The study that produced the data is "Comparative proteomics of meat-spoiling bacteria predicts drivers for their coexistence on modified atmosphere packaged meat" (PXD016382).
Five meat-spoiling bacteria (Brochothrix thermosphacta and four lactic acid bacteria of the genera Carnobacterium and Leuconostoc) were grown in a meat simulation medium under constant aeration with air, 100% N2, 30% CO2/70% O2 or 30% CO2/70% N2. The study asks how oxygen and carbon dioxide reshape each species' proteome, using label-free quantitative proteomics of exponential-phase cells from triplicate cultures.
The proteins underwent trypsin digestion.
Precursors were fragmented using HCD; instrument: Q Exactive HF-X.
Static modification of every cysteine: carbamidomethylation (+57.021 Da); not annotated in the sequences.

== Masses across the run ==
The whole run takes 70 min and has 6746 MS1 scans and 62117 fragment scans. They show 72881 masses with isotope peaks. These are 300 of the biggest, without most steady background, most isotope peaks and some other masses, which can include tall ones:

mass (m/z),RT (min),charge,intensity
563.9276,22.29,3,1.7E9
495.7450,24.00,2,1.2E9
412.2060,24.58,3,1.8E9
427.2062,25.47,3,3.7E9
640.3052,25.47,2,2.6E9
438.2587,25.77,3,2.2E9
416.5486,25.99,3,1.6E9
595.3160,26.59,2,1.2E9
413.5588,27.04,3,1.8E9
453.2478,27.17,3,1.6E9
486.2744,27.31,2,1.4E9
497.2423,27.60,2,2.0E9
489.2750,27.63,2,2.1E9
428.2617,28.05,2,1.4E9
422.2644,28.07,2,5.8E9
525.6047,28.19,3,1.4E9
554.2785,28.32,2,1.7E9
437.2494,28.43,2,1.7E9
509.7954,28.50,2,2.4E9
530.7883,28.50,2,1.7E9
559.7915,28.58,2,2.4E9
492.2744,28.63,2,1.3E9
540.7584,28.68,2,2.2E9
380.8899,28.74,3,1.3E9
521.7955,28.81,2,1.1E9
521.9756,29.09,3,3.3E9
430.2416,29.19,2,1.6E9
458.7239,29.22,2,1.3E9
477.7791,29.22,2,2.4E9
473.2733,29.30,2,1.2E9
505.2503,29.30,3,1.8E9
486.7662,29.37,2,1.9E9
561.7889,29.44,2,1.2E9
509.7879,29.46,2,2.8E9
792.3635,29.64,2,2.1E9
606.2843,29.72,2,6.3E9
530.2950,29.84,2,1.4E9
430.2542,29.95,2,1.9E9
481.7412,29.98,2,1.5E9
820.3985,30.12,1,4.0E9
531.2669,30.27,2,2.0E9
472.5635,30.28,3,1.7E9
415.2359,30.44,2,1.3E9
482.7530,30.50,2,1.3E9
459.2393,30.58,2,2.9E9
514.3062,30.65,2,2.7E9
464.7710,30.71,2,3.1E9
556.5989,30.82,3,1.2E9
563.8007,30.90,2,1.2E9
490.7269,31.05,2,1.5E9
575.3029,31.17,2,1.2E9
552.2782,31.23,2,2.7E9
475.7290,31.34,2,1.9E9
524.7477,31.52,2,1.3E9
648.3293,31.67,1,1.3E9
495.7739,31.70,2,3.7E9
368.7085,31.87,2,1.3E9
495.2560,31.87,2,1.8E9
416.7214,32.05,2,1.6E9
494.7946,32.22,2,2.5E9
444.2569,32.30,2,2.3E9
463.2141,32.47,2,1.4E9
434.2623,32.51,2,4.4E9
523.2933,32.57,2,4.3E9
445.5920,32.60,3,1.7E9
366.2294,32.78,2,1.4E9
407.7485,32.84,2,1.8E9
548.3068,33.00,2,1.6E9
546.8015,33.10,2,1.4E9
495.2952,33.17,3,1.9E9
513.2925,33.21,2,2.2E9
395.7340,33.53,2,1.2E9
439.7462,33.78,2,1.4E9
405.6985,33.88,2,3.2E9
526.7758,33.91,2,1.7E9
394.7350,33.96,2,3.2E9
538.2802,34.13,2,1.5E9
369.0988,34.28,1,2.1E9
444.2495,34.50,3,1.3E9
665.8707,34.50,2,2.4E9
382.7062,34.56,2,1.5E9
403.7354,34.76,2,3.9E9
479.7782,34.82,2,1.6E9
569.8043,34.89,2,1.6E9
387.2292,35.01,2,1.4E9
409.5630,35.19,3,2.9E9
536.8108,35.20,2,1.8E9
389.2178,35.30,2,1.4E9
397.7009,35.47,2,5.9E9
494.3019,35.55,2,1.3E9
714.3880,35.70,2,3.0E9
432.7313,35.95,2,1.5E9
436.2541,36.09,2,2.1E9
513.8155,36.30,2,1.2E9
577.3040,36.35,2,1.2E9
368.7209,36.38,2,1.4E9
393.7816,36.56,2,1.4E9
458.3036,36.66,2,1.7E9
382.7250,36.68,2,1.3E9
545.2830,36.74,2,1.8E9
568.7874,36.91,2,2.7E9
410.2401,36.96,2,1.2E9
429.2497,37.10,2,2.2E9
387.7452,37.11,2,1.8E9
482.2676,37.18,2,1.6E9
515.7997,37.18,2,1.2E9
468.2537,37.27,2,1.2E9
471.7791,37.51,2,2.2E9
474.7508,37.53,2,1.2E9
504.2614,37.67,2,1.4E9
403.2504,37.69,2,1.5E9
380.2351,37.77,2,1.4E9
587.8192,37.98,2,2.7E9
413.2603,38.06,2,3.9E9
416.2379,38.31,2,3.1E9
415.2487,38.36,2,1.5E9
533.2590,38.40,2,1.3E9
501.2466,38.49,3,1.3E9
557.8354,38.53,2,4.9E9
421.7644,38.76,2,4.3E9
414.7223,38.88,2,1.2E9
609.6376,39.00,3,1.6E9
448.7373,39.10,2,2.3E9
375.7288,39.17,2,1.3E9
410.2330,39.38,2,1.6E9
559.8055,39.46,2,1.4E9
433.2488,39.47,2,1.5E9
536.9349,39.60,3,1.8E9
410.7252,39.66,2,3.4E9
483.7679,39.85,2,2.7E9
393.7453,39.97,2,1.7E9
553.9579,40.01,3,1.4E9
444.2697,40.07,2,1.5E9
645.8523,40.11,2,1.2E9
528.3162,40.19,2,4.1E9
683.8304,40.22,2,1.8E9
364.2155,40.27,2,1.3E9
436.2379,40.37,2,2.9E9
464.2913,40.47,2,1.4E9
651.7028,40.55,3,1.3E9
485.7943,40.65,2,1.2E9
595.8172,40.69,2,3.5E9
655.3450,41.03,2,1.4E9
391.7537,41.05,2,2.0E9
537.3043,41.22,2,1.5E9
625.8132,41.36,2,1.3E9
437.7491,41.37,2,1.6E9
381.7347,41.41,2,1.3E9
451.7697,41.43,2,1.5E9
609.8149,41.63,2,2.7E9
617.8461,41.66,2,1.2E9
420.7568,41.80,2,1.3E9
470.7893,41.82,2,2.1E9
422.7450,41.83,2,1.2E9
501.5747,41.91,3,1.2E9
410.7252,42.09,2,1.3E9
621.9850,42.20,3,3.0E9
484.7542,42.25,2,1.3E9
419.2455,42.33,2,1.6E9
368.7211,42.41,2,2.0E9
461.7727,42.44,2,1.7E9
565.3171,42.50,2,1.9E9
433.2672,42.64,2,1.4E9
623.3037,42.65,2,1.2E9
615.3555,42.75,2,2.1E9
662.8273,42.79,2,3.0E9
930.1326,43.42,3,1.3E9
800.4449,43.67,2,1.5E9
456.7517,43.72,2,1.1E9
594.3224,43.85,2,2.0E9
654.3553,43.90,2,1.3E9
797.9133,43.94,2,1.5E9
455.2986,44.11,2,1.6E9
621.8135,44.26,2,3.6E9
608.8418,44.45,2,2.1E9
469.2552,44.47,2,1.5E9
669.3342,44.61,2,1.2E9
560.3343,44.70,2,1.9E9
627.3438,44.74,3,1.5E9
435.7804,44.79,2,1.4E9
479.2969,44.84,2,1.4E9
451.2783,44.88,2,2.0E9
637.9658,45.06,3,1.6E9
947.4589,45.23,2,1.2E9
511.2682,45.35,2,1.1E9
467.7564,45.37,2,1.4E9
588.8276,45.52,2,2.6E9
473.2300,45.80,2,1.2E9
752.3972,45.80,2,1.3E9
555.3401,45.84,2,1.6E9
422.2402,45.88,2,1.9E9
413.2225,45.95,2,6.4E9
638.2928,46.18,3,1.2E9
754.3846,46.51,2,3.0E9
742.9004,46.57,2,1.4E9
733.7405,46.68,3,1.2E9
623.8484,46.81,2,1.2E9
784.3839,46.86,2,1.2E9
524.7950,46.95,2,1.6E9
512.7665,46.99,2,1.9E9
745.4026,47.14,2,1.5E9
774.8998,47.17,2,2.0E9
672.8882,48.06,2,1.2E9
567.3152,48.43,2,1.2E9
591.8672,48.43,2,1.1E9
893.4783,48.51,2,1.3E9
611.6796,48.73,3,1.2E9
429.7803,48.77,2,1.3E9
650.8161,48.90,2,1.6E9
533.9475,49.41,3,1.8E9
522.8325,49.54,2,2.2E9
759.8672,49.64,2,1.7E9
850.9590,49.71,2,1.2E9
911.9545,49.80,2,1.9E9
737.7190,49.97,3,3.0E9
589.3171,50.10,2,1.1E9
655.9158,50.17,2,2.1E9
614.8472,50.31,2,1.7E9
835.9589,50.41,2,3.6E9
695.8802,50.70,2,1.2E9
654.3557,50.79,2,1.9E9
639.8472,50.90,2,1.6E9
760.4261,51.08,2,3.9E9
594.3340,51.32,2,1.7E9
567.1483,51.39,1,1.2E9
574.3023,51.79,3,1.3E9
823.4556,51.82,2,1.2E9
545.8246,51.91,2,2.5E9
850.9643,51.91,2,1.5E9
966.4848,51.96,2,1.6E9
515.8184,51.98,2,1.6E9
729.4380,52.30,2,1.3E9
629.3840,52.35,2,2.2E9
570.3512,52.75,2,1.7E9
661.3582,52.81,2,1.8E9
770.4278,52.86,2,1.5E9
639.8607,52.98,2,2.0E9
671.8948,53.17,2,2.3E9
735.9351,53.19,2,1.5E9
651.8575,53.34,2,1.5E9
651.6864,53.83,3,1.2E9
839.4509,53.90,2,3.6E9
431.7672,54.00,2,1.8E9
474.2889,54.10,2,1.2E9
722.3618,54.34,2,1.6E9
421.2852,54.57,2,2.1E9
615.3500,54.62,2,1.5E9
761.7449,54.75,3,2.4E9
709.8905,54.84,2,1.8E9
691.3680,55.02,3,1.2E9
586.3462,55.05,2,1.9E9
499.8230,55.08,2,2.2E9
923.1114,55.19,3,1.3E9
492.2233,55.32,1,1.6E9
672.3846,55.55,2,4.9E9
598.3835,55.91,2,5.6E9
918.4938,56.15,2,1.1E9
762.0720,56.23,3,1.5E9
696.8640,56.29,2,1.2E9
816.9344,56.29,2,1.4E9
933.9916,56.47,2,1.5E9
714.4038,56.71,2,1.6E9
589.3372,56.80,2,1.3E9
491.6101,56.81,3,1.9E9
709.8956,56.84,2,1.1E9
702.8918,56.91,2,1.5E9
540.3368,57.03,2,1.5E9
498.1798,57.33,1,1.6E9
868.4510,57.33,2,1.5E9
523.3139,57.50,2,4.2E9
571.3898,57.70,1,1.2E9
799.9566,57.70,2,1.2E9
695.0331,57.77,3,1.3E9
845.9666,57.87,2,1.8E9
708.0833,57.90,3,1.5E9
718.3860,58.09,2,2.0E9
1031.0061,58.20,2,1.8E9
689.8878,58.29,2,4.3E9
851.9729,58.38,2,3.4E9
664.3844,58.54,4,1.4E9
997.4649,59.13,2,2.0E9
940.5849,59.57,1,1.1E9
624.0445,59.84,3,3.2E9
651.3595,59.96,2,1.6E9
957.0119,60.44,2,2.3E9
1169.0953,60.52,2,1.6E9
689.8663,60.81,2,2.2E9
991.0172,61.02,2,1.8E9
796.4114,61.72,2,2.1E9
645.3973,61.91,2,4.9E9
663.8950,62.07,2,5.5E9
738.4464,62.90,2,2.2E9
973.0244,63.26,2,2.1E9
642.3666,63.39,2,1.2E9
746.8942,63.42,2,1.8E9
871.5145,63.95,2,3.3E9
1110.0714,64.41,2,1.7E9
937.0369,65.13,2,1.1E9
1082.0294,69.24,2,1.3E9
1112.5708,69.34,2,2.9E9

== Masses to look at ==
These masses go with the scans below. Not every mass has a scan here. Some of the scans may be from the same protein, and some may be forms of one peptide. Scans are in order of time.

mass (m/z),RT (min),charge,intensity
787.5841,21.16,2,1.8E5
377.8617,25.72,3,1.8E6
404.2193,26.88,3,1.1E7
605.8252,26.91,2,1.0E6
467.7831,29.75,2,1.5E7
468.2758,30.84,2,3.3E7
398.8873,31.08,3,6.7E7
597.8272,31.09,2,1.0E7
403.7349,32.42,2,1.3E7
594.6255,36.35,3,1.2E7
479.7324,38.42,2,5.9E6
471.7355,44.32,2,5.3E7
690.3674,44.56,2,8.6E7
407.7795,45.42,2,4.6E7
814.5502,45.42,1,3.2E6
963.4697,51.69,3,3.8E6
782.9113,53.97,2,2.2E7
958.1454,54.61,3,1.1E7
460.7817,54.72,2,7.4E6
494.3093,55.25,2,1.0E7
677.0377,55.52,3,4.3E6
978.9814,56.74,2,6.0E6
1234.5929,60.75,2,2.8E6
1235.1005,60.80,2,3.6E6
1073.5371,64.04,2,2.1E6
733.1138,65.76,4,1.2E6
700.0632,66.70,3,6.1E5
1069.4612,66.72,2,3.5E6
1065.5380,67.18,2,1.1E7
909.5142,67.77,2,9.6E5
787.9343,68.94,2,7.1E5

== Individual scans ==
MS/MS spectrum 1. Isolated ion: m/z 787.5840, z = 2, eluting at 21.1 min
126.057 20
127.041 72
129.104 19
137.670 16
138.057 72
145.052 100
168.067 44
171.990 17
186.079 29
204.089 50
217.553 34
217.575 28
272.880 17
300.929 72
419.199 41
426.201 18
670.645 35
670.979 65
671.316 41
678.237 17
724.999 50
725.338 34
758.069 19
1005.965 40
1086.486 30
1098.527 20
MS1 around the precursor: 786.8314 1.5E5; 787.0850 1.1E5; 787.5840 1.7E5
Identified fragments: no ion series assigned
ID: no confident match

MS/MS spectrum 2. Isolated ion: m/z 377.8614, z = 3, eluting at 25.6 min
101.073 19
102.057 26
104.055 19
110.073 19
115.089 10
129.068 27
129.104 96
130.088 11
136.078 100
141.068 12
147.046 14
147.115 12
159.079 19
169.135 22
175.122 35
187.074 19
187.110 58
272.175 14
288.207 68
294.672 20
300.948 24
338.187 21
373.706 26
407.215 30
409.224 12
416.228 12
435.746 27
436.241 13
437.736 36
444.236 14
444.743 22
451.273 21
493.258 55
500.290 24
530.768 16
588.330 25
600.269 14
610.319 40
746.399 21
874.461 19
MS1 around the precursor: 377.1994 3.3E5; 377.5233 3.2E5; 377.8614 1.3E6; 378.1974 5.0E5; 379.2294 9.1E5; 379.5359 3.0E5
Identified fragments: 101.073 = a(2), 102.057 = imm E, 110.073 = imm H, 129.068 = b(2), 136.078 = imm Y, 175.122 = y(1), 294.672 = y(4)^2+, 338.187 = y(2), 373.706 = y(6)^2+, 409.224 = y(7)^2+, 437.736 = y(8)^2+, 451.273 = y(3), 493.258 = y(9)-18^2+, 530.768 = y(10)^2+, 588.330 = y(4), 746.399 = y(6), 874.461 = y(8)
ID: AGEGAGTHIYR
Assignment confidence: near certain, 99%

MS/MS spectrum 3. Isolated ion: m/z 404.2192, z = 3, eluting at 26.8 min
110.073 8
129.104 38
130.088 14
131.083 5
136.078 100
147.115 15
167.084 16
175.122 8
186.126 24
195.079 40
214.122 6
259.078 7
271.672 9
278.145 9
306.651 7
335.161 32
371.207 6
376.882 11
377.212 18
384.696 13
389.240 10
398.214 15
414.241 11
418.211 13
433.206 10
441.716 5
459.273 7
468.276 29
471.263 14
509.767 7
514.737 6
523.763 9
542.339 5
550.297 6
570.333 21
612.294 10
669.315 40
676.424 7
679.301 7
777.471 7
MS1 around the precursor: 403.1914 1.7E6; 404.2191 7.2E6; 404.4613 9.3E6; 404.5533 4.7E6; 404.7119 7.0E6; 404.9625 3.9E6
Identified fragments: 129.104 = y(1)-18, 130.088 = y(1)-17, 136.078 = imm Y, 147.115 = y(1), 259.078 = b(2)-17, 389.240 = y(6)^2+, 398.214 = precursor-18^3+, 459.273 = y(8)-18^2+, 468.276 = y(8)^2+, 523.763 = b(9)-18^2+, 676.424 = y(5), 777.471 = y(6)
ID: QM[Oxidation]GTTYRPLK
Assignment confidence: very likely, 90%

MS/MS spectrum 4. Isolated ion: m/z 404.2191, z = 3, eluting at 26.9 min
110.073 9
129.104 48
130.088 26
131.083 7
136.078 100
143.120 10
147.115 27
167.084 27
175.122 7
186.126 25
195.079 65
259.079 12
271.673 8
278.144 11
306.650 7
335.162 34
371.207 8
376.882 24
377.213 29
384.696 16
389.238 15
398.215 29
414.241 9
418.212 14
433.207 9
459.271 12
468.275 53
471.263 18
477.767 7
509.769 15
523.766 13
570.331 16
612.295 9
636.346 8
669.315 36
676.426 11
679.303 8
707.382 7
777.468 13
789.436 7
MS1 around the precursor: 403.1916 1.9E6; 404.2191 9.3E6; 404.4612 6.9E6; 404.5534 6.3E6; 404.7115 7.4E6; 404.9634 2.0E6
Same precursor as scan 3 and at about the same time. The peaks in common include that scan's y(1), y(5), y(6), y(6)^2+ and y(8)^2+.
Identified fragments: 129.104 = y(1)-18, 130.088 = y(1)-17, 136.078 = imm Y, 147.115 = y(1), 259.079 = b(2)-17, 389.238 = y(6)^2+, 398.215 = precursor-18^3+, 459.271 = y(8)-18^2+, 468.275 = y(8)^2+, 523.766 = b(9)-18^2+, 676.426 = y(5), 777.468 = y(6)
ID: QM[Oxidation]GTTYRPLK
Assignment confidence: very likely, 90%

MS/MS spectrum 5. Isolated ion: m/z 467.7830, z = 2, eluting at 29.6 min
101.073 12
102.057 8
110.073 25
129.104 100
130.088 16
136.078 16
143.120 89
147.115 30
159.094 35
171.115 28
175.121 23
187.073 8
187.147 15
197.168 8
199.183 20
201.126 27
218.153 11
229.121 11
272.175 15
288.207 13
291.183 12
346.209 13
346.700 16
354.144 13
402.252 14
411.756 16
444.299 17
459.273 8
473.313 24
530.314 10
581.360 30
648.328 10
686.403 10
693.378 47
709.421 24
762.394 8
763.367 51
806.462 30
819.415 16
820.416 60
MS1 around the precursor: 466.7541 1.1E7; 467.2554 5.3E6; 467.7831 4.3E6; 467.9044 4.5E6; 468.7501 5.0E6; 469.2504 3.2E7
Identified fragments: 136.078 = imm Y, 175.121 = y(1), 288.207 = y(2), 459.273 = precursor-17^2+, 530.314 = y(5), 693.378 = y(6), 806.462 = y(7)
ID: KLYNGALR
Assignment confidence: very likely, 90%

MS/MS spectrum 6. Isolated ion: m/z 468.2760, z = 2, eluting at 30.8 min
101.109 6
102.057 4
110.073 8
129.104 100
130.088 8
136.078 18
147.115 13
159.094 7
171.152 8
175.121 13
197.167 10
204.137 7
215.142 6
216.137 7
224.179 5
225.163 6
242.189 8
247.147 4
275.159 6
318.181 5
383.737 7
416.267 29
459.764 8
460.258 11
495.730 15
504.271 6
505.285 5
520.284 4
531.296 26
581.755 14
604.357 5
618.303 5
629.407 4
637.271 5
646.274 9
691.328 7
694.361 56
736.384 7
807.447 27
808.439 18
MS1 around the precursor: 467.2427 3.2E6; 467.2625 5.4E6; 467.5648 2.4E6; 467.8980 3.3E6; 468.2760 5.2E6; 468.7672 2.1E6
Compared with scan 5, this peptide measures about 0.99 Da heavier. Recurring here: scan 5's y(1). Shifted by that mass: that scan's y(5) to 531.296, y(6) to 694.361, y(7) to 807.447.
Identified fragments: 101.109 = a(1), 136.078 = imm Y, 175.121 = y(1), 224.179 = b(2)-18, 225.163 = b(2)-17, 242.189 = b(2), 416.267 = y(4), 459.764 = precursor-17^2+, 520.284 = b(4), 531.296 = y(5), 694.361 = y(6), 807.447 = y(7)
ID: KLYN[Deamidated]GALR
Assignment confidence: near certain, 99%

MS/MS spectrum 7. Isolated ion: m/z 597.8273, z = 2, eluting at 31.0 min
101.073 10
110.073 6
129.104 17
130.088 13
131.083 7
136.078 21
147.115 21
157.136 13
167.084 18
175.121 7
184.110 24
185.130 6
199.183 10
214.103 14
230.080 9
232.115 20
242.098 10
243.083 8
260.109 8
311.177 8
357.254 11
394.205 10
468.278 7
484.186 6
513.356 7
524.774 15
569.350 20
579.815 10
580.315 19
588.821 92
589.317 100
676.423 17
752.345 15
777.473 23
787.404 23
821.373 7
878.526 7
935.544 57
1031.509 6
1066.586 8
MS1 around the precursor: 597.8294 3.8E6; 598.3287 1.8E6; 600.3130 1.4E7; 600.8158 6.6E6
Against scan 4, this peptide measures about 16.00 Da lighter. The peaks in common include that scan's y(1), y(5), y(6) and y(8)^2+.
Identified fragments: 101.073 = a(1), 129.104 = y(1)-18, 130.088 = y(1)-17, 136.078 = imm Y, 147.115 = y(1), 232.115 = a(2), 242.098 = b(2)-18, 243.083 = b(2)-17, 260.109 = b(2), 357.254 = y(3), 468.278 = y(8)^2+, 513.356 = y(4), 524.774 = b(9)^2+, 588.821 = precursor-18^2+, 589.317 = precursor-17^2+, 676.423 = y(5), 777.473 = y(6), 821.373 = b(7)-17, 878.526 = y(7), 935.544 = y(8), 1031.509 = b(9)-17, 1066.586 = y(9)
ID: QMGTTYRPLK
Assignment confidence: near certain, 99%

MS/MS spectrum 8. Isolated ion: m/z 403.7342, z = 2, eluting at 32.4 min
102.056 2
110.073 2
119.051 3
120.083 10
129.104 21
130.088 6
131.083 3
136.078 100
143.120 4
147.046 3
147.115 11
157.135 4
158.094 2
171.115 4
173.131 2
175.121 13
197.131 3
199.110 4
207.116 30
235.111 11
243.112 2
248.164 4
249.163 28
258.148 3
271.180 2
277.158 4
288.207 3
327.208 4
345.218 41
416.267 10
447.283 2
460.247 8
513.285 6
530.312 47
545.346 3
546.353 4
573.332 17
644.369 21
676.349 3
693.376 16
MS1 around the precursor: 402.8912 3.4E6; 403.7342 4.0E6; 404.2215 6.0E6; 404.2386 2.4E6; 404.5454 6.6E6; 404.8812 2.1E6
Against scan 5, this peptide measures about 128.10 Da lighter. Recurring here: scan 5's y(1), y(2), y(5) and y(6).
Identified fragments: 136.078 = imm Y, 158.094 = y(1)-17, 175.121 = y(1), 243.112 = NGA internal, 249.163 = a(2), 271.180 = y(2)-17, 277.158 = b(2), 288.207 = y(2), 416.267 = y(4), 513.285 = y(5)-17, 530.312 = y(5), 676.349 = y(6)-17, 693.376 = y(6)
ID: LYNGALR
Assignment confidence: near certain, 99%
Looks chimeric with: YAIDPTK [z=2] - 147.115 = y(1), 235.111 = b(2), 248.164 = y(2), 345.218 = y(3), 460.247 = y(4), 573.332 = y(5), 644.369 = y(6)

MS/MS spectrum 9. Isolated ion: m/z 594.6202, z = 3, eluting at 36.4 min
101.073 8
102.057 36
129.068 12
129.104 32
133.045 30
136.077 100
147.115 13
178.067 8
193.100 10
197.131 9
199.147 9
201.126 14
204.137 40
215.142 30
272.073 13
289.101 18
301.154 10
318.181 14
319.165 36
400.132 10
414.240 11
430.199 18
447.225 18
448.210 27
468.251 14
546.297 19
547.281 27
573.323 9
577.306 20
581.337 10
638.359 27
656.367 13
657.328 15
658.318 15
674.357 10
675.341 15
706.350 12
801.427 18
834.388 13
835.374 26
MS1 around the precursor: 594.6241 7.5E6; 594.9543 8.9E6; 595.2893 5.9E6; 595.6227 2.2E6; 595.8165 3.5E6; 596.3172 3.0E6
Identified fragments: 101.073 = imm Q, 102.057 = a(1), 129.104 = y(1)-18, 133.045 = imm C(cam), 136.077 = imm Y, 147.115 = y(1), 204.137 = y(2), 215.142 = a(2), 289.101 = CQ internal, 301.154 = y(3)-17, 318.181 = y(3), 414.240 = KDLG internal, 430.199 = y(4)-17, 447.225 = y(4), 468.251 = b(4)-18, 546.297 = y(5), 581.337 = b(5)-18, 638.359 = b(6)-18, 656.367 = b(6), 657.328 = y(6)-17, 674.357 = y(6), 801.427 = b(7)-18, 834.388 = y(7)
ID: EIKDLGYECQVENGK
Assignment confidence: very likely, 90%

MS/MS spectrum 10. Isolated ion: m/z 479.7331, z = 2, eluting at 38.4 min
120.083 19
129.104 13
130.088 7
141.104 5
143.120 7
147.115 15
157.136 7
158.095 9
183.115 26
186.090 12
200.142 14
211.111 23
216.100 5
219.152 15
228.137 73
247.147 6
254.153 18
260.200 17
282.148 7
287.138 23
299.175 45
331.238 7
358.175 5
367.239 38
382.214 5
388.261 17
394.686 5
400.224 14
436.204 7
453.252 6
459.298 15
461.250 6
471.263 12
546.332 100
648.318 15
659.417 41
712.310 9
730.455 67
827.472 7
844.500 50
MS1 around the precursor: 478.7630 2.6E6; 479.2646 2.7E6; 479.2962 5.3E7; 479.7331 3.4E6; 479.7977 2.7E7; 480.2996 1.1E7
Identified fragments: 120.083 = imm F, 158.095 = y(1)-17, 219.152 = a(2), 247.147 = b(2), 436.204 = y(4), 712.310 = y(6)
ID: VFFEGGM[Oxidation]R
Assignment confidence: very likely, 90%

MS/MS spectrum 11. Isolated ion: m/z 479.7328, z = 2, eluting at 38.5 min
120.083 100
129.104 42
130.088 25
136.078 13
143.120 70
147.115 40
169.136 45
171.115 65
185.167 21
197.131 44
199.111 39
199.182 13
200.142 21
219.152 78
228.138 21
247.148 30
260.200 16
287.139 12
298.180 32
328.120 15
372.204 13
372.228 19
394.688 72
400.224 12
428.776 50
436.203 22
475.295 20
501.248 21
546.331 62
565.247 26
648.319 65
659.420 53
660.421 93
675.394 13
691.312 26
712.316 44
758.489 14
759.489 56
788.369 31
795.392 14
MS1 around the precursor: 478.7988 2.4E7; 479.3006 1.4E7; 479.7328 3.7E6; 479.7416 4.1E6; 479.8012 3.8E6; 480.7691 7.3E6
Same precursor as scan 10 and at about the same time. Shared peaks include that scan's b(2), y(4) and y(6).
Identified fragments: 120.083 = imm F, 219.152 = a(2), 247.148 = b(2), 436.203 = y(4), 565.247 = y(5), 712.316 = y(6)
ID: VFFEGGM[Oxidation]R
Assignment confidence: very likely, 90%

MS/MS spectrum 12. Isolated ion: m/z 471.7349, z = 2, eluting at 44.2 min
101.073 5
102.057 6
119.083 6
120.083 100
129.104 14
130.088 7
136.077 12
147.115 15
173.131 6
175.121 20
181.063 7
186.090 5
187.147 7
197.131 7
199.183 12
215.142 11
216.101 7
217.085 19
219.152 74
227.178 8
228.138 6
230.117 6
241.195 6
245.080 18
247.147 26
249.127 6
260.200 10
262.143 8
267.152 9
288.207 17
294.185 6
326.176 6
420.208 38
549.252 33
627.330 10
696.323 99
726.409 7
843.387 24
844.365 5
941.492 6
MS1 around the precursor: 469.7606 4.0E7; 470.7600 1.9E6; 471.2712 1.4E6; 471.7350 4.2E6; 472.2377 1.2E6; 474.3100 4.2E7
Against scan 11, this peptide measures about 16.00 Da lighter. The peaks in common include that scan's b(2). Shifted by that mass: scan 11's y(4) to 420.208, y(5) to 549.252, y(6) to 696.323.
Identified fragments: 102.057 = imm E, 120.083 = imm F, 175.121 = y(1), 219.152 = a(2), 247.147 = b(2), 420.208 = y(4), 549.252 = y(5), 696.323 = y(6), 843.387 = y(7)
ID: VFFEGGMR
Assignment confidence: near certain, 99%

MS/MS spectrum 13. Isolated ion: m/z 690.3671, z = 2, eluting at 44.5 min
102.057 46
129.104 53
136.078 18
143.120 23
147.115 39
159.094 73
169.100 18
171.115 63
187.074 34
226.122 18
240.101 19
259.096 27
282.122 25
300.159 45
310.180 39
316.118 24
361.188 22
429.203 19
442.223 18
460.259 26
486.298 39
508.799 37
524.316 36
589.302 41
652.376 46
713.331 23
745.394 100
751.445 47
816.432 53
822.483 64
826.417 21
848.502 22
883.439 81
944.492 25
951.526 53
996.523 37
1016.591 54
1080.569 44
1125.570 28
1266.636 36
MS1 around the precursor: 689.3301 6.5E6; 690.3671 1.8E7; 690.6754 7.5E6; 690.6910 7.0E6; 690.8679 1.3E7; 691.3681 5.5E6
Identified fragments: 102.057 = imm E, 129.104 = y(1)-18, 136.078 = imm Y, 143.120 = a(2), 147.115 = y(1), 171.115 = b(2), 300.159 = b(3), 310.180 = y(2), 316.118 = GEE internal, 429.203 = b(4), 524.316 = y(4), 652.376 = y(5), 751.445 = y(6), 822.483 = y(7), 951.526 = y(8), 1080.569 = y(9), 1266.636 = y(11)
ID: LGEEEAVQTLYK
Assignment confidence: near certain, 99%
Looks chimeric with: RPNTDELGLEQAGVEVGER [z=3] - 361.188 = y(3), 460.259 = y(4), 589.302 = y(5), 713.331 = b(6), 745.394 = y(7), 816.432 = y(8), 826.417 = b(7), 883.439 = b(8), 944.492 = y(9), 996.523 = b(9), 1125.570 = b(10)

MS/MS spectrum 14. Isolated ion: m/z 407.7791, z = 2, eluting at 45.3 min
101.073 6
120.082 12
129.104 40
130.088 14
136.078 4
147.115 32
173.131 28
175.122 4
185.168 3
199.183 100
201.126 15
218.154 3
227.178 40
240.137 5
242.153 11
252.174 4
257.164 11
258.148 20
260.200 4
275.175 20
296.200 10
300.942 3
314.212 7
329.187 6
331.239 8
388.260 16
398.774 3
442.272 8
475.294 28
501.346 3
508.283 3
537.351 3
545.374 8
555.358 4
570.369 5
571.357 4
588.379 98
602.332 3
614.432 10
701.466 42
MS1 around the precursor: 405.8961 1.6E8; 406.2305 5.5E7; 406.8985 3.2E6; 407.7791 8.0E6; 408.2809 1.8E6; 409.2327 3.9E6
Identified fragments: 101.073 = imm Q, 129.104 = y(1)-18, 130.088 = y(1)-17, 147.115 = y(1), 173.131 = LS-28 internal, 199.183 = a(2), 201.126 = LS internal, 227.178 = b(2), 242.153 = LQ internal, 257.164 = y(2)-18, 258.148 = y(2)-17, 275.175 = y(2), 296.200 = LLS-18 internal, 314.212 = LLS internal, 329.187 = SLQ internal, 388.260 = y(3), 398.774 = precursor-18^2+, 442.272 = LSLQ internal, 475.294 = y(4), 570.369 = y(5)-18, 571.357 = y(5)-17, 588.379 = y(5), 701.466 = y(6)
ID: ILLSLQK
Assignment confidence: very likely, 90%

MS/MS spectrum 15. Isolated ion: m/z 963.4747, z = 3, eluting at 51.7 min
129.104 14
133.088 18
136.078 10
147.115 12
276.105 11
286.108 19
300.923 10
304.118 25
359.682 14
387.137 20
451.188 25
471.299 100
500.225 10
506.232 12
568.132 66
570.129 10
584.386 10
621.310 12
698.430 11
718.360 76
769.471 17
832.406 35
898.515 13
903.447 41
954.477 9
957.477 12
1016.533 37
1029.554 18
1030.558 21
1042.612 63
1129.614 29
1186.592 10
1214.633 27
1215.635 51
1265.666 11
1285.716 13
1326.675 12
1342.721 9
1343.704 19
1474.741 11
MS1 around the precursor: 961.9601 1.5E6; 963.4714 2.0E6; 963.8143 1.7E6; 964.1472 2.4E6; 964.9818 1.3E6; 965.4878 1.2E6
Identified fragments: 136.078 = imm Y, 276.105 = b(2), 359.682 = y(6)^2+, 387.137 = b(3)-17, 500.225 = b(4)-17, 621.310 = y(5), 718.360 = y(6), 832.406 = y(7), 903.447 = y(8), 957.477 = precursor-18^3+, 1016.533 = y(9), 1129.614 = y(10), 1186.592 = y(21)^2+, 1285.716 = y(12)
ID: QM[Oxidation]QLSDFTTDKEYGVIIANPPYGER
Assignment confidence: very likely, 90%
Looks chimeric with: SSEFMQGQMEANLPNLK [z=2] - 147.115 = y(1), 304.118 = b(3), 451.188 = b(4), 471.299 = y(4), 584.386 = y(5), 698.430 = y(6), 769.471 = y(7), 898.515 = y(8), 1029.554 = y(9), 1214.633 = y(11)

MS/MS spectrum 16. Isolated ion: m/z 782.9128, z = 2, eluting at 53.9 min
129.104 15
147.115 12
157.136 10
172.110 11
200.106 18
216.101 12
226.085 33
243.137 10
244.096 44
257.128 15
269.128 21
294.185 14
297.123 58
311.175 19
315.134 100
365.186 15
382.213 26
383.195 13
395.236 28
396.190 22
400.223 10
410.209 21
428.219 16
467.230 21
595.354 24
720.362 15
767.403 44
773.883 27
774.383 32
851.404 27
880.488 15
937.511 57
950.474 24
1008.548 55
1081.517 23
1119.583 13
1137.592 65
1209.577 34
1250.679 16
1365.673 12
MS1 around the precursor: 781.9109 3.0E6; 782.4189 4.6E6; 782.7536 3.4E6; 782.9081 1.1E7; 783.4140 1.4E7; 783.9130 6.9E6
Identified fragments: 129.104 = y(1)-18, 147.115 = y(1), 216.101 = a(2), 226.085 = b(2)-18, 243.137 = IE internal, 244.096 = b(2), 294.185 = y(2), 297.123 = b(3)-18, 315.134 = b(3), 395.236 = y(3), 400.223 = a(4), 410.209 = b(4)-18, 428.219 = b(4), 595.354 = y(5), 767.403 = y(7), 880.488 = y(8), 937.511 = y(9), 1008.548 = y(10), 1119.583 = y(11)-18, 1137.592 = y(11), 1250.679 = y(12)
ID: ENAIEAGLGDSITFK
Assignment confidence: very likely, 90%
Looks chimeric with: QAGVGAMVMSEISER [z=2] - 200.106 = b(2), 257.128 = b(3), 720.362 = y(6), 851.404 = y(7), 950.474 = y(8), 1081.517 = y(9), 1209.577 = y(11), 1365.673 = y(13)

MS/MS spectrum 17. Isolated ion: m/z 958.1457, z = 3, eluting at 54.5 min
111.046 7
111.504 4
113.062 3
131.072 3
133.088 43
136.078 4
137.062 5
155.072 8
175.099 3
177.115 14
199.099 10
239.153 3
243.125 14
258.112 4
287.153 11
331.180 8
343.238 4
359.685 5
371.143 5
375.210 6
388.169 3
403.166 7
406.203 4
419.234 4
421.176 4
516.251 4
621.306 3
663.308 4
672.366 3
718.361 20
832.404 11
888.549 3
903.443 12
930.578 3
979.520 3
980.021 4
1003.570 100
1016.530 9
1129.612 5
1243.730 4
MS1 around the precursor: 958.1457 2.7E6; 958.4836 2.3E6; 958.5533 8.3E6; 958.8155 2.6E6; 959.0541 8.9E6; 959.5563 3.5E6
Against scan 15, this peptide measures about 15.99 Da lighter. The peaks in common include that scan's y(5), y(6), y(6)^2+, y(7), y(8), y(9) and y(10).
Identified fragments: 136.078 = imm Y, 359.685 = y(6)^2+, 371.143 = b(3)-17, 388.169 = b(3), 621.306 = y(5), 718.361 = y(6), 832.404 = y(7), 903.443 = y(8), 1016.530 = y(9), 1129.612 = y(10)
ID: QMQLSDFTTDKEYGVIIANPPYGER
Assignment confidence: very likely, 90%

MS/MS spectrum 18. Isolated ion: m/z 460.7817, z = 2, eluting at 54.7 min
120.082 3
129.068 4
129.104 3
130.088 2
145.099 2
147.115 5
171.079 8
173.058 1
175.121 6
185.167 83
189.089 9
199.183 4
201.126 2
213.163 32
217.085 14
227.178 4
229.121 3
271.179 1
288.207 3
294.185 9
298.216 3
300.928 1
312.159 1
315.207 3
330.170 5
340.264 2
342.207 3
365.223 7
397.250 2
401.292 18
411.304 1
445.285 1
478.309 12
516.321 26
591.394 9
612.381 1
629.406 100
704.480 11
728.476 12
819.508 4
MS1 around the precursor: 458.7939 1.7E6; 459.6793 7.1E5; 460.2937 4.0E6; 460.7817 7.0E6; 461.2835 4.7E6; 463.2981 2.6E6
Identified fragments: 120.082 = imm F, 129.104 = y(1)-18, 130.088 = y(1)-17, 147.115 = y(1), 189.089 = a(2), 217.085 = b(2), 294.185 = y(2), 298.216 = ILA internal, 312.159 = b(3)-18, 330.170 = b(3), 340.264 = LIL internal, 342.207 = DLI internal, 365.223 = y(3), 411.304 = LILA internal, 445.285 = ILAF internal, 478.309 = y(4), 591.394 = y(5), 704.480 = y(6), 819.508 = y(7)
ID: TDLILAFK
Assignment confidence: near certain, 99%

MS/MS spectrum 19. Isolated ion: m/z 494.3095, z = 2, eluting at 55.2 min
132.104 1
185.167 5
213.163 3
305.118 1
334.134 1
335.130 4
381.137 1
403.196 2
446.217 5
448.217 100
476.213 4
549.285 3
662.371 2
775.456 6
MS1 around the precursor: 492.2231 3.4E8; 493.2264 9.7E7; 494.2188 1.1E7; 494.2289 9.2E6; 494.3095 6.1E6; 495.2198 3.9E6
Identified fragments: 185.167 = a(2), 213.163 = b(2), 549.285 = y(4), 662.371 = y(5), 775.456 = y(6)
ID: LVLLTSWR
Assignment confidence: likely, 75%

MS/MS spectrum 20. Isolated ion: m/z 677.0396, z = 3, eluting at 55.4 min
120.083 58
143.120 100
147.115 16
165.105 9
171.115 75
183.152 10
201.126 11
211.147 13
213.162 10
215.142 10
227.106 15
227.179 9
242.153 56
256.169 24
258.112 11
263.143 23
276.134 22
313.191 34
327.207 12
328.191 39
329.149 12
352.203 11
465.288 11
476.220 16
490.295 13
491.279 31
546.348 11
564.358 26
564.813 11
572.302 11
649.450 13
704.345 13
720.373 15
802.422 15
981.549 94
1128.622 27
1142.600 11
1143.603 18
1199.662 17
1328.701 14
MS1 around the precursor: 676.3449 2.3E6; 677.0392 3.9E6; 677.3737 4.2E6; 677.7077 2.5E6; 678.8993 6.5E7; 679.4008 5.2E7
Identified fragments: 120.083 = imm F, 143.120 = a(2), 147.115 = y(1), 171.115 = b(2), 201.126 = VT internal, 215.142 = TI internal, 242.153 = b(3), 256.169 = AAL internal, 258.112 = QE internal, 313.191 = b(4), 329.149 = QEA internal, 476.220 = FQEA internal, 490.295 = y(4), 491.279 = y(9)^2+, 564.813 = y(10)^2+, 720.373 = y(13)-17^2+, 802.422 = y(14)^2+, 981.549 = y(9), 1128.622 = y(10), 1199.662 = y(11), 1328.701 = y(12)
ID: AVAALFQEAFPASHVTIEK
Assignment confidence: near certain, 99%

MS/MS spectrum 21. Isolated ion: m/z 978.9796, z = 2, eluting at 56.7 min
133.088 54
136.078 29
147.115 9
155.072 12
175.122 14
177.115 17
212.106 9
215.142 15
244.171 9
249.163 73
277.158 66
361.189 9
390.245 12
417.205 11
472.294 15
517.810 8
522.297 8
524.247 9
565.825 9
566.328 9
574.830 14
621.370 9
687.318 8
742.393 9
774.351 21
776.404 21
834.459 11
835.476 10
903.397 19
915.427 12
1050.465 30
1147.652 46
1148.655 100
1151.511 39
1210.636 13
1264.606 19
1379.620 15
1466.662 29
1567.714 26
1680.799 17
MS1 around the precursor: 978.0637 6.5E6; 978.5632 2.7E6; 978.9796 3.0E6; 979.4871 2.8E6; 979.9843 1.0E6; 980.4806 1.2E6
Identified fragments: 136.078 = imm Y, 175.122 = y(1), 215.142 = LT internal, 249.163 = a(2), 277.158 = b(2), 361.189 = y(3), 390.245 = b(3), 417.205 = LTSD internal, 687.318 = y(5), 774.351 = y(6), 903.397 = y(7), 1050.465 = y(8), 1151.511 = y(9), 1264.606 = y(10), 1379.620 = y(11), 1466.662 = y(12), 1567.714 = y(13), 1680.799 = y(14)
ID: YILTSDLTFESYYGER
Assignment confidence: near certain, 99%

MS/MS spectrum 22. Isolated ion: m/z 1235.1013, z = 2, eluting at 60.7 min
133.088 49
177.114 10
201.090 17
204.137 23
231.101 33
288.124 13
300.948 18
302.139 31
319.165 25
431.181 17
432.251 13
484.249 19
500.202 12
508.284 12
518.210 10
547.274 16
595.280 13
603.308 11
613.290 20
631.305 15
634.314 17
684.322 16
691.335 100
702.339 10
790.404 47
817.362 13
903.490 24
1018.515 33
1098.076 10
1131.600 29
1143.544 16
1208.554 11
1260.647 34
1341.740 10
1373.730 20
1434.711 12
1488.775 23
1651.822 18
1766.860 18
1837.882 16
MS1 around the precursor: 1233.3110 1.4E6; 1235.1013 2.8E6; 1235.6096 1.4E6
Identified fragments: 201.090 = EA internal, 204.137 = y(2), 231.101 = b(2), 288.124 = AES internal, 302.139 = b(3), 319.165 = y(3), 431.181 = b(4), 432.251 = y(4), 500.202 = b(5)-18, 518.210 = b(5), 547.274 = y(5), 603.308 = a(6), 613.290 = b(6)-18, 631.305 = b(6), 634.314 = y(6), 684.322 = b(7)-18, 691.335 = y(7), 702.339 = b(7), 790.404 = y(8), 817.362 = b(8), 903.490 = y(9), 1018.515 = y(10), 1131.600 = y(11), 1208.554 = b(11), 1260.647 = y(12), 1373.730 = y(13), 1488.775 = y(14), 1651.822 = y(15), 1766.860 = y(16), 1837.882 = y(17)
ID: TEAESLADYDIELDIVGSDIDGK picked at isotope +1
Assignment confidence: near certain, 99%

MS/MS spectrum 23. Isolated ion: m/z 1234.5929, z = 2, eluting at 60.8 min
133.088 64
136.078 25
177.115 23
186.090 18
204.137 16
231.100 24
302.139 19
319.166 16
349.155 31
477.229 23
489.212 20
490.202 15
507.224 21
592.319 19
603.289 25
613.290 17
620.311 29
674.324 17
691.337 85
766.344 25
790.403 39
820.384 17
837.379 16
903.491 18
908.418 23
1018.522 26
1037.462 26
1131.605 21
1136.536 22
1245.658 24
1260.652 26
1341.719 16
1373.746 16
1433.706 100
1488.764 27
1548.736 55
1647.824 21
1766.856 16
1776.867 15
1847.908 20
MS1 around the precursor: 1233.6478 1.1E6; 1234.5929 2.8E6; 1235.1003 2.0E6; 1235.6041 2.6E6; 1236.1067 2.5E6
Identified fragments: 136.078 = imm Y, 204.137 = y(2), 231.100 = b(2), 302.139 = b(3), 319.166 = y(3), 613.290 = b(6)-18, 691.337 = y(7), 790.403 = y(8), 903.491 = y(9), 1018.522 = y(10), 1131.605 = y(11), 1260.652 = y(12), 1373.746 = y(13), 1488.764 = y(14), 1766.856 = y(16)
ID: TEAESLADYDIELDIVGSDIDGK
Assignment confidence: very likely, 90%
Looks chimeric with: NAYTGIAEVDPSLVEAASAMGMNR [z=2] - 186.090 = b(2), 349.155 = b(3), 477.229 = y(4), 507.224 = b(5), 620.311 = b(6), 766.344 = y(7), 837.379 = y(8), 908.418 = y(9), 1037.462 = y(10), 1136.536 = y(11), 1433.706 = y(14), 1548.736 = y(15)

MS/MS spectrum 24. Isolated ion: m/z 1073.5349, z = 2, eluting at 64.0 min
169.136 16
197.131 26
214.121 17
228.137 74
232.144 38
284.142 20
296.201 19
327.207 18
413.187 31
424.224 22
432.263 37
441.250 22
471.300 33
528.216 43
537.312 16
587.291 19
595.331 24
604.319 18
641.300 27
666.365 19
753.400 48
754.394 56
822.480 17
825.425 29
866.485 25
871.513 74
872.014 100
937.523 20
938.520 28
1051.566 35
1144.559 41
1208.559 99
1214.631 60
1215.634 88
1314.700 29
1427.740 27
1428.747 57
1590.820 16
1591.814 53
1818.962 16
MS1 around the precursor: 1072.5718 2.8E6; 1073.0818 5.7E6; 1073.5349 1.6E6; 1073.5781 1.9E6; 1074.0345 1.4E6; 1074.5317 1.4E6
Identified fragments: 471.300 = y(5), 825.425 = b(7), 1208.559 = y(11)
ID: ALPWEDLLPM[Oxidation]DACFPVAGK
Assignment confidence: toss-up, 60%

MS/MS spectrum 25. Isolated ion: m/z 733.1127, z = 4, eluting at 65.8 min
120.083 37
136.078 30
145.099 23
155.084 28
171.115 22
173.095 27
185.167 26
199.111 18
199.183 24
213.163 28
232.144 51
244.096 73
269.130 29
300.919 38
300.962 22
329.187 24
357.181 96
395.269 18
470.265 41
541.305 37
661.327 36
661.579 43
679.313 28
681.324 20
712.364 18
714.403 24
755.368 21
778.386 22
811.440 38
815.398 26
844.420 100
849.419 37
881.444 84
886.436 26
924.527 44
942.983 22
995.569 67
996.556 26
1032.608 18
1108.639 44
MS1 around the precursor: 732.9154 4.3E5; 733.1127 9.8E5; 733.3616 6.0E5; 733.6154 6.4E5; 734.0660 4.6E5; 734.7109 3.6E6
Identified fragments: no ion series assigned
ID: unidentified

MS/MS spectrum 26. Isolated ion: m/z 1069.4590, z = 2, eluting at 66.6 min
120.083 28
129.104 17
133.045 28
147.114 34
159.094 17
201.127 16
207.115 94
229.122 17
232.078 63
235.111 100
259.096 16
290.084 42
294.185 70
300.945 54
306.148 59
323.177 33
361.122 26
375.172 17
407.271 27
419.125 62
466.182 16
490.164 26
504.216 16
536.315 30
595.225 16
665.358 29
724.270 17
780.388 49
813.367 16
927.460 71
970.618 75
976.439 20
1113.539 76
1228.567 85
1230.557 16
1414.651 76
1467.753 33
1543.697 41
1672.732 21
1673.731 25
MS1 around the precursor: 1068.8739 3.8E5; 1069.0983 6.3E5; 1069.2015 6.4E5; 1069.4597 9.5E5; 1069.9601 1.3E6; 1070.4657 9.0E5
Identified fragments: 120.083 = imm F, 129.104 = y(1)-18, 133.045 = imm C(cam), 147.114 = y(1), 159.094 = imm W, 207.115 = a(2), 232.078 = AC internal, 235.111 = b(2), 259.096 = EE internal, 290.084 = CE internal, 294.185 = y(2), 306.148 = b(3), 361.122 = ACE internal, 407.271 = y(3), 419.125 = CEE internal, 466.182 = b(4), 490.164 = ACEE internal, 536.315 = y(4), 595.225 = b(5), 665.358 = y(5), 724.270 = b(6), 780.388 = y(6), 927.460 = y(7), 1113.539 = y(8), 1228.567 = y(9), 1414.651 = y(10), 1543.697 = y(11), 1672.732 = y(12), 1673.731 = y(12) 13C
ID: SFACEEWDWFDEEIFK
Assignment confidence: near certain, 99%

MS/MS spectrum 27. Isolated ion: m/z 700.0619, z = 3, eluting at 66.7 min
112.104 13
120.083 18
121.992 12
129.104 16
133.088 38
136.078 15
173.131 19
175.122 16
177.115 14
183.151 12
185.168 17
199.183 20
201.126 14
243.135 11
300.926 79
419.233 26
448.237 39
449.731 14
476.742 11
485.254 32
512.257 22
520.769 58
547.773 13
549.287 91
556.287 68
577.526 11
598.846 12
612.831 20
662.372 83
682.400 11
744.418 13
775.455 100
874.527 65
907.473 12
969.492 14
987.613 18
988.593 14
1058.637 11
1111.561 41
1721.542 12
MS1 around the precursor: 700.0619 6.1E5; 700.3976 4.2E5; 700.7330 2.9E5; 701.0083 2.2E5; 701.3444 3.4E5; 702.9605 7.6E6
Identified fragments: 175.122 = y(1), 448.237 = y(3), 449.731 = b(9)^2+, 476.742 = b(10)-17^2+, 485.254 = b(10)^2+, 512.257 = b(11)-17^2+, 520.769 = b(11)^2+, 547.773 = b(12)-17^2+, 549.287 = y(4), 556.287 = b(12)^2+, 612.831 = b(13)^2+, 662.372 = y(5), 775.455 = y(6), 874.527 = y(7), 969.492 = b(10), 987.613 = y(8), 1058.637 = y(9), 1111.561 = b(12)
ID: GGAPLKENMAAALVLLTSWR
Assignment confidence: near certain, 99%

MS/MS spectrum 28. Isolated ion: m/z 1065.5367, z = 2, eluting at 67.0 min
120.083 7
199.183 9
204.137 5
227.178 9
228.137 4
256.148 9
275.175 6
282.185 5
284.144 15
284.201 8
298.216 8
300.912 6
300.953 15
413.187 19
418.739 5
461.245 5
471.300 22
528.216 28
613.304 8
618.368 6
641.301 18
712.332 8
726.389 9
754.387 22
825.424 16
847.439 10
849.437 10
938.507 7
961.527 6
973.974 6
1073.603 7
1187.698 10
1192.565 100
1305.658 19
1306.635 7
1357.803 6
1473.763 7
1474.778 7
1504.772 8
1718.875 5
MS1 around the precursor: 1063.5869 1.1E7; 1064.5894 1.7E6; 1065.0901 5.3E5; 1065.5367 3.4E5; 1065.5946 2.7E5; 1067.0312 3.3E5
Identified fragments: 120.083 = imm F, 199.183 = LL-28 internal, 204.137 = y(2), 227.178 = LL internal, 228.137 = VAG internal, 256.148 = PW-28 internal, 275.175 = y(3), 282.185 = b(3), 284.144 = PW internal, 413.187 = PWE internal, 471.300 = y(5), 528.216 = PWED internal, 618.368 = y(6), 641.301 = PWEDL internal, 712.332 = b(6), 754.387 = PWEDLL internal, 825.424 = b(7), 849.437 = y(8), 938.507 = b(8), 1192.565 = y(11), 1305.658 = y(12)
ID: ALPWEDLLPMDACFPVAGK
Assignment confidence: near certain, 99%

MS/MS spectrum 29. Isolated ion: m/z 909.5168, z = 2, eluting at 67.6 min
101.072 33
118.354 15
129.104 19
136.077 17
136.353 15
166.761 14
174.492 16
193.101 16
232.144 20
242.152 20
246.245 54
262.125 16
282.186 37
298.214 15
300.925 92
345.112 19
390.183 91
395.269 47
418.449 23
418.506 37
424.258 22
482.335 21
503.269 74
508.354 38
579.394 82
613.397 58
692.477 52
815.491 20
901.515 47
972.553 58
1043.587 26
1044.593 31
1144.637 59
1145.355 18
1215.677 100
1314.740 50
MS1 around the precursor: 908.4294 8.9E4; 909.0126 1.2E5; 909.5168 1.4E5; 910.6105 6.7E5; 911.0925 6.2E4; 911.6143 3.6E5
Identified fragments: 101.072 = imm Q, 232.144 = y(2), 262.125 = b(2), 390.183 = b(3), 503.269 = b(4), 901.515 = y(9), 972.553 = y(10), 1043.587 = y(11), 1044.593 = y(11) 13C, 1144.637 = y(12), 1215.677 = y(13), 1314.740 = y(14)
ID: NFQLVATAASGIEALVGR picked at isotope +1
Assignment confidence: very likely, 90%

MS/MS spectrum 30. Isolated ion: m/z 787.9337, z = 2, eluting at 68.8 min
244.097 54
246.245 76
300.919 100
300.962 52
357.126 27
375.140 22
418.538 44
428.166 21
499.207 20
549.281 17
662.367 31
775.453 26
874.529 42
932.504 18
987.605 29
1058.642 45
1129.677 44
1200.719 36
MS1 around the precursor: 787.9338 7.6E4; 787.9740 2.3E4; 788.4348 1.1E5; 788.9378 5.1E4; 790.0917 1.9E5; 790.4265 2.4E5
Relative to scan 27, this peptide measures about 523.31 Da lighter. Shared peaks include that scan's y(4), y(5), y(6), y(7), y(8) and y(9).
Identified fragments: 244.097 = b(2), 357.126 = b(3)-18, 375.140 = b(3), 428.166 = b(4)-18, 499.207 = b(5)-18, 549.281 = y(4), 662.367 = y(5), 775.453 = y(6), 874.529 = y(7), 987.605 = y(8), 1058.642 = y(9), 1129.677 = y(10), 1200.719 = y(11)
ID: ENMAAALVLLTSWR
Assignment confidence: near certain, 99%

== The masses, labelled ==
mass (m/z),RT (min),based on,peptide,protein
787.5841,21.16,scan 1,unknown,-
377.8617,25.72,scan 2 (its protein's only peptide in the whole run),AGEGAGTHIYR,Cell surface protein (A0A5F0MF92) (rests on one peptide)
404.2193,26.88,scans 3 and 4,QM[Oxidation]GTTYRPLK,Class I SAM-dependent RNA methyltransferase (A0A2R8A113)
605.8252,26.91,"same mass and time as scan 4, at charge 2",QM[Oxidation]GTTYRPLK,Class I SAM-dependent RNA methyltransferase (A0A2R8A113)
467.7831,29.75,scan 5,KLYNGALR,Class I SAM-dependent RNA methyltransferase (A0A2R8A113)
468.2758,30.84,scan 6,KLYN[Deamidated]GALR,Class I SAM-dependent RNA methyltransferase (A0A2R8A113)
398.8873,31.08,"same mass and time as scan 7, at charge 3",QMGTTYRPLK,Class I SAM-dependent RNA methyltransferase (A0A2R8A113)
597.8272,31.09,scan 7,QMGTTYRPLK,Class I SAM-dependent RNA methyltransferase (A0A2R8A113)
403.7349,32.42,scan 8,LYNGALR,Class I SAM-dependent RNA methyltransferase (A0A2R8A113)
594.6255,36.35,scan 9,EIKDLGYECQVENGK,Class I SAM-dependent RNA methyltransferase (A0A2R8A113)
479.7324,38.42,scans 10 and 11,VFFEGGM[Oxidation]R,Class I SAM-dependent RNA methyltransferase (A0A2R8A113)
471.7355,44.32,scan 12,VFFEGGMR,Class I SAM-dependent RNA methyltransferase (A0A2R8A113)
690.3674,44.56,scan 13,LGEEEAVQTLYK,Class I SAM-dependent RNA methyltransferase (A0A2R8A113)
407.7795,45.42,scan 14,ILLSLQK,-
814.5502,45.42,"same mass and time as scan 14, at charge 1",ILLSLQK,-
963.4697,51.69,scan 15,QM[Oxidation]QLSDFTTDKEYGVIIANPPYGER,Class I SAM-dependent RNA methyltransferase (A0A2R8A113)
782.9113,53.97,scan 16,ENAIEAGLGDSITFK,Class I SAM-dependent RNA methyltransferase (A0A2R8A113)
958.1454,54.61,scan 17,QMQLSDFTTDKEYGVIIANPPYGER,Class I SAM-dependent RNA methyltransferase (A0A2R8A113)
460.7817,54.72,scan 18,TDLILAFK,prmC
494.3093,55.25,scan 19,LVLLTSWR (uncertain),"Class I SAM-dependent RNA methyltransferase (A0A2R8A113), if the peptide is right"
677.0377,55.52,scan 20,AVAALFQEAFPASHVTIEK,prmC
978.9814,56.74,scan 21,YILTSDLTFESYYGER,Class I SAM-dependent RNA methyltransferase (A0A2R8A113)
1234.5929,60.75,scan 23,TEAESLADYDIELDIVGSDIDGK,Class I SAM-dependent RNA methyltransferase (A0A2R8A113)
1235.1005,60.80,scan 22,TEAESLADYDIELDIVGSDIDGK picked at isotope +1,Class I SAM-dependent RNA methyltransferase (A0A2R8A113)
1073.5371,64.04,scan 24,ALPWEDLLPM[Oxidation]DACFPVAGK (uncertain),"Class I SAM-dependent RNA methyltransferase (A0A2R8A113), if the peptide is right"
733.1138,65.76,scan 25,unknown,-
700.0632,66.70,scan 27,GGAPLKENMAAALVLLTSWR,Class I SAM-dependent RNA methyltransferase (A0A2R8A113)
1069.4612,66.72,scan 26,SFACEEWDWFDEEIFK,Class I SAM-dependent RNA methyltransferase (A0A2R8A113)
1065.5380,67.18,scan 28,ALPWEDLLPMDACFPVAGK,Class I SAM-dependent RNA methyltransferase (A0A2R8A113)
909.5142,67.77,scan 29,NFQLVATAASGIEALVGR picked at isotope +1,Class I SAM-dependent RNA methyltransferase (A0A2R8A113)
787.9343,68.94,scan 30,ENMAAALVLLTSWR,Class I SAM-dependent RNA methyltransferase (A0A2R8A113)

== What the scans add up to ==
- Scans 3, 4, 5, 6, 7, 8, 9, 10, 11, 12, 13, 15, 16, 17, 21, 22, 23, 26, 27, 28, 29 and 30: 15 peptides of Class I SAM-dependent RNA methyltransferase (MX635_11440, A0A2R8A113). These scans cover residues 3-43, 79-97, 170-189, 222-237, 241-263, 270-331, 336-351 and 357-364 of its 381 residues. Scans 19 and 24 may belong here too.
- Scans 18 and 20: 2 peptides of Release factor glutamine methyltransferase (prmC, A0A7Z8D353). These scans cover residues 41-48 and 251-269 of its 283 residues.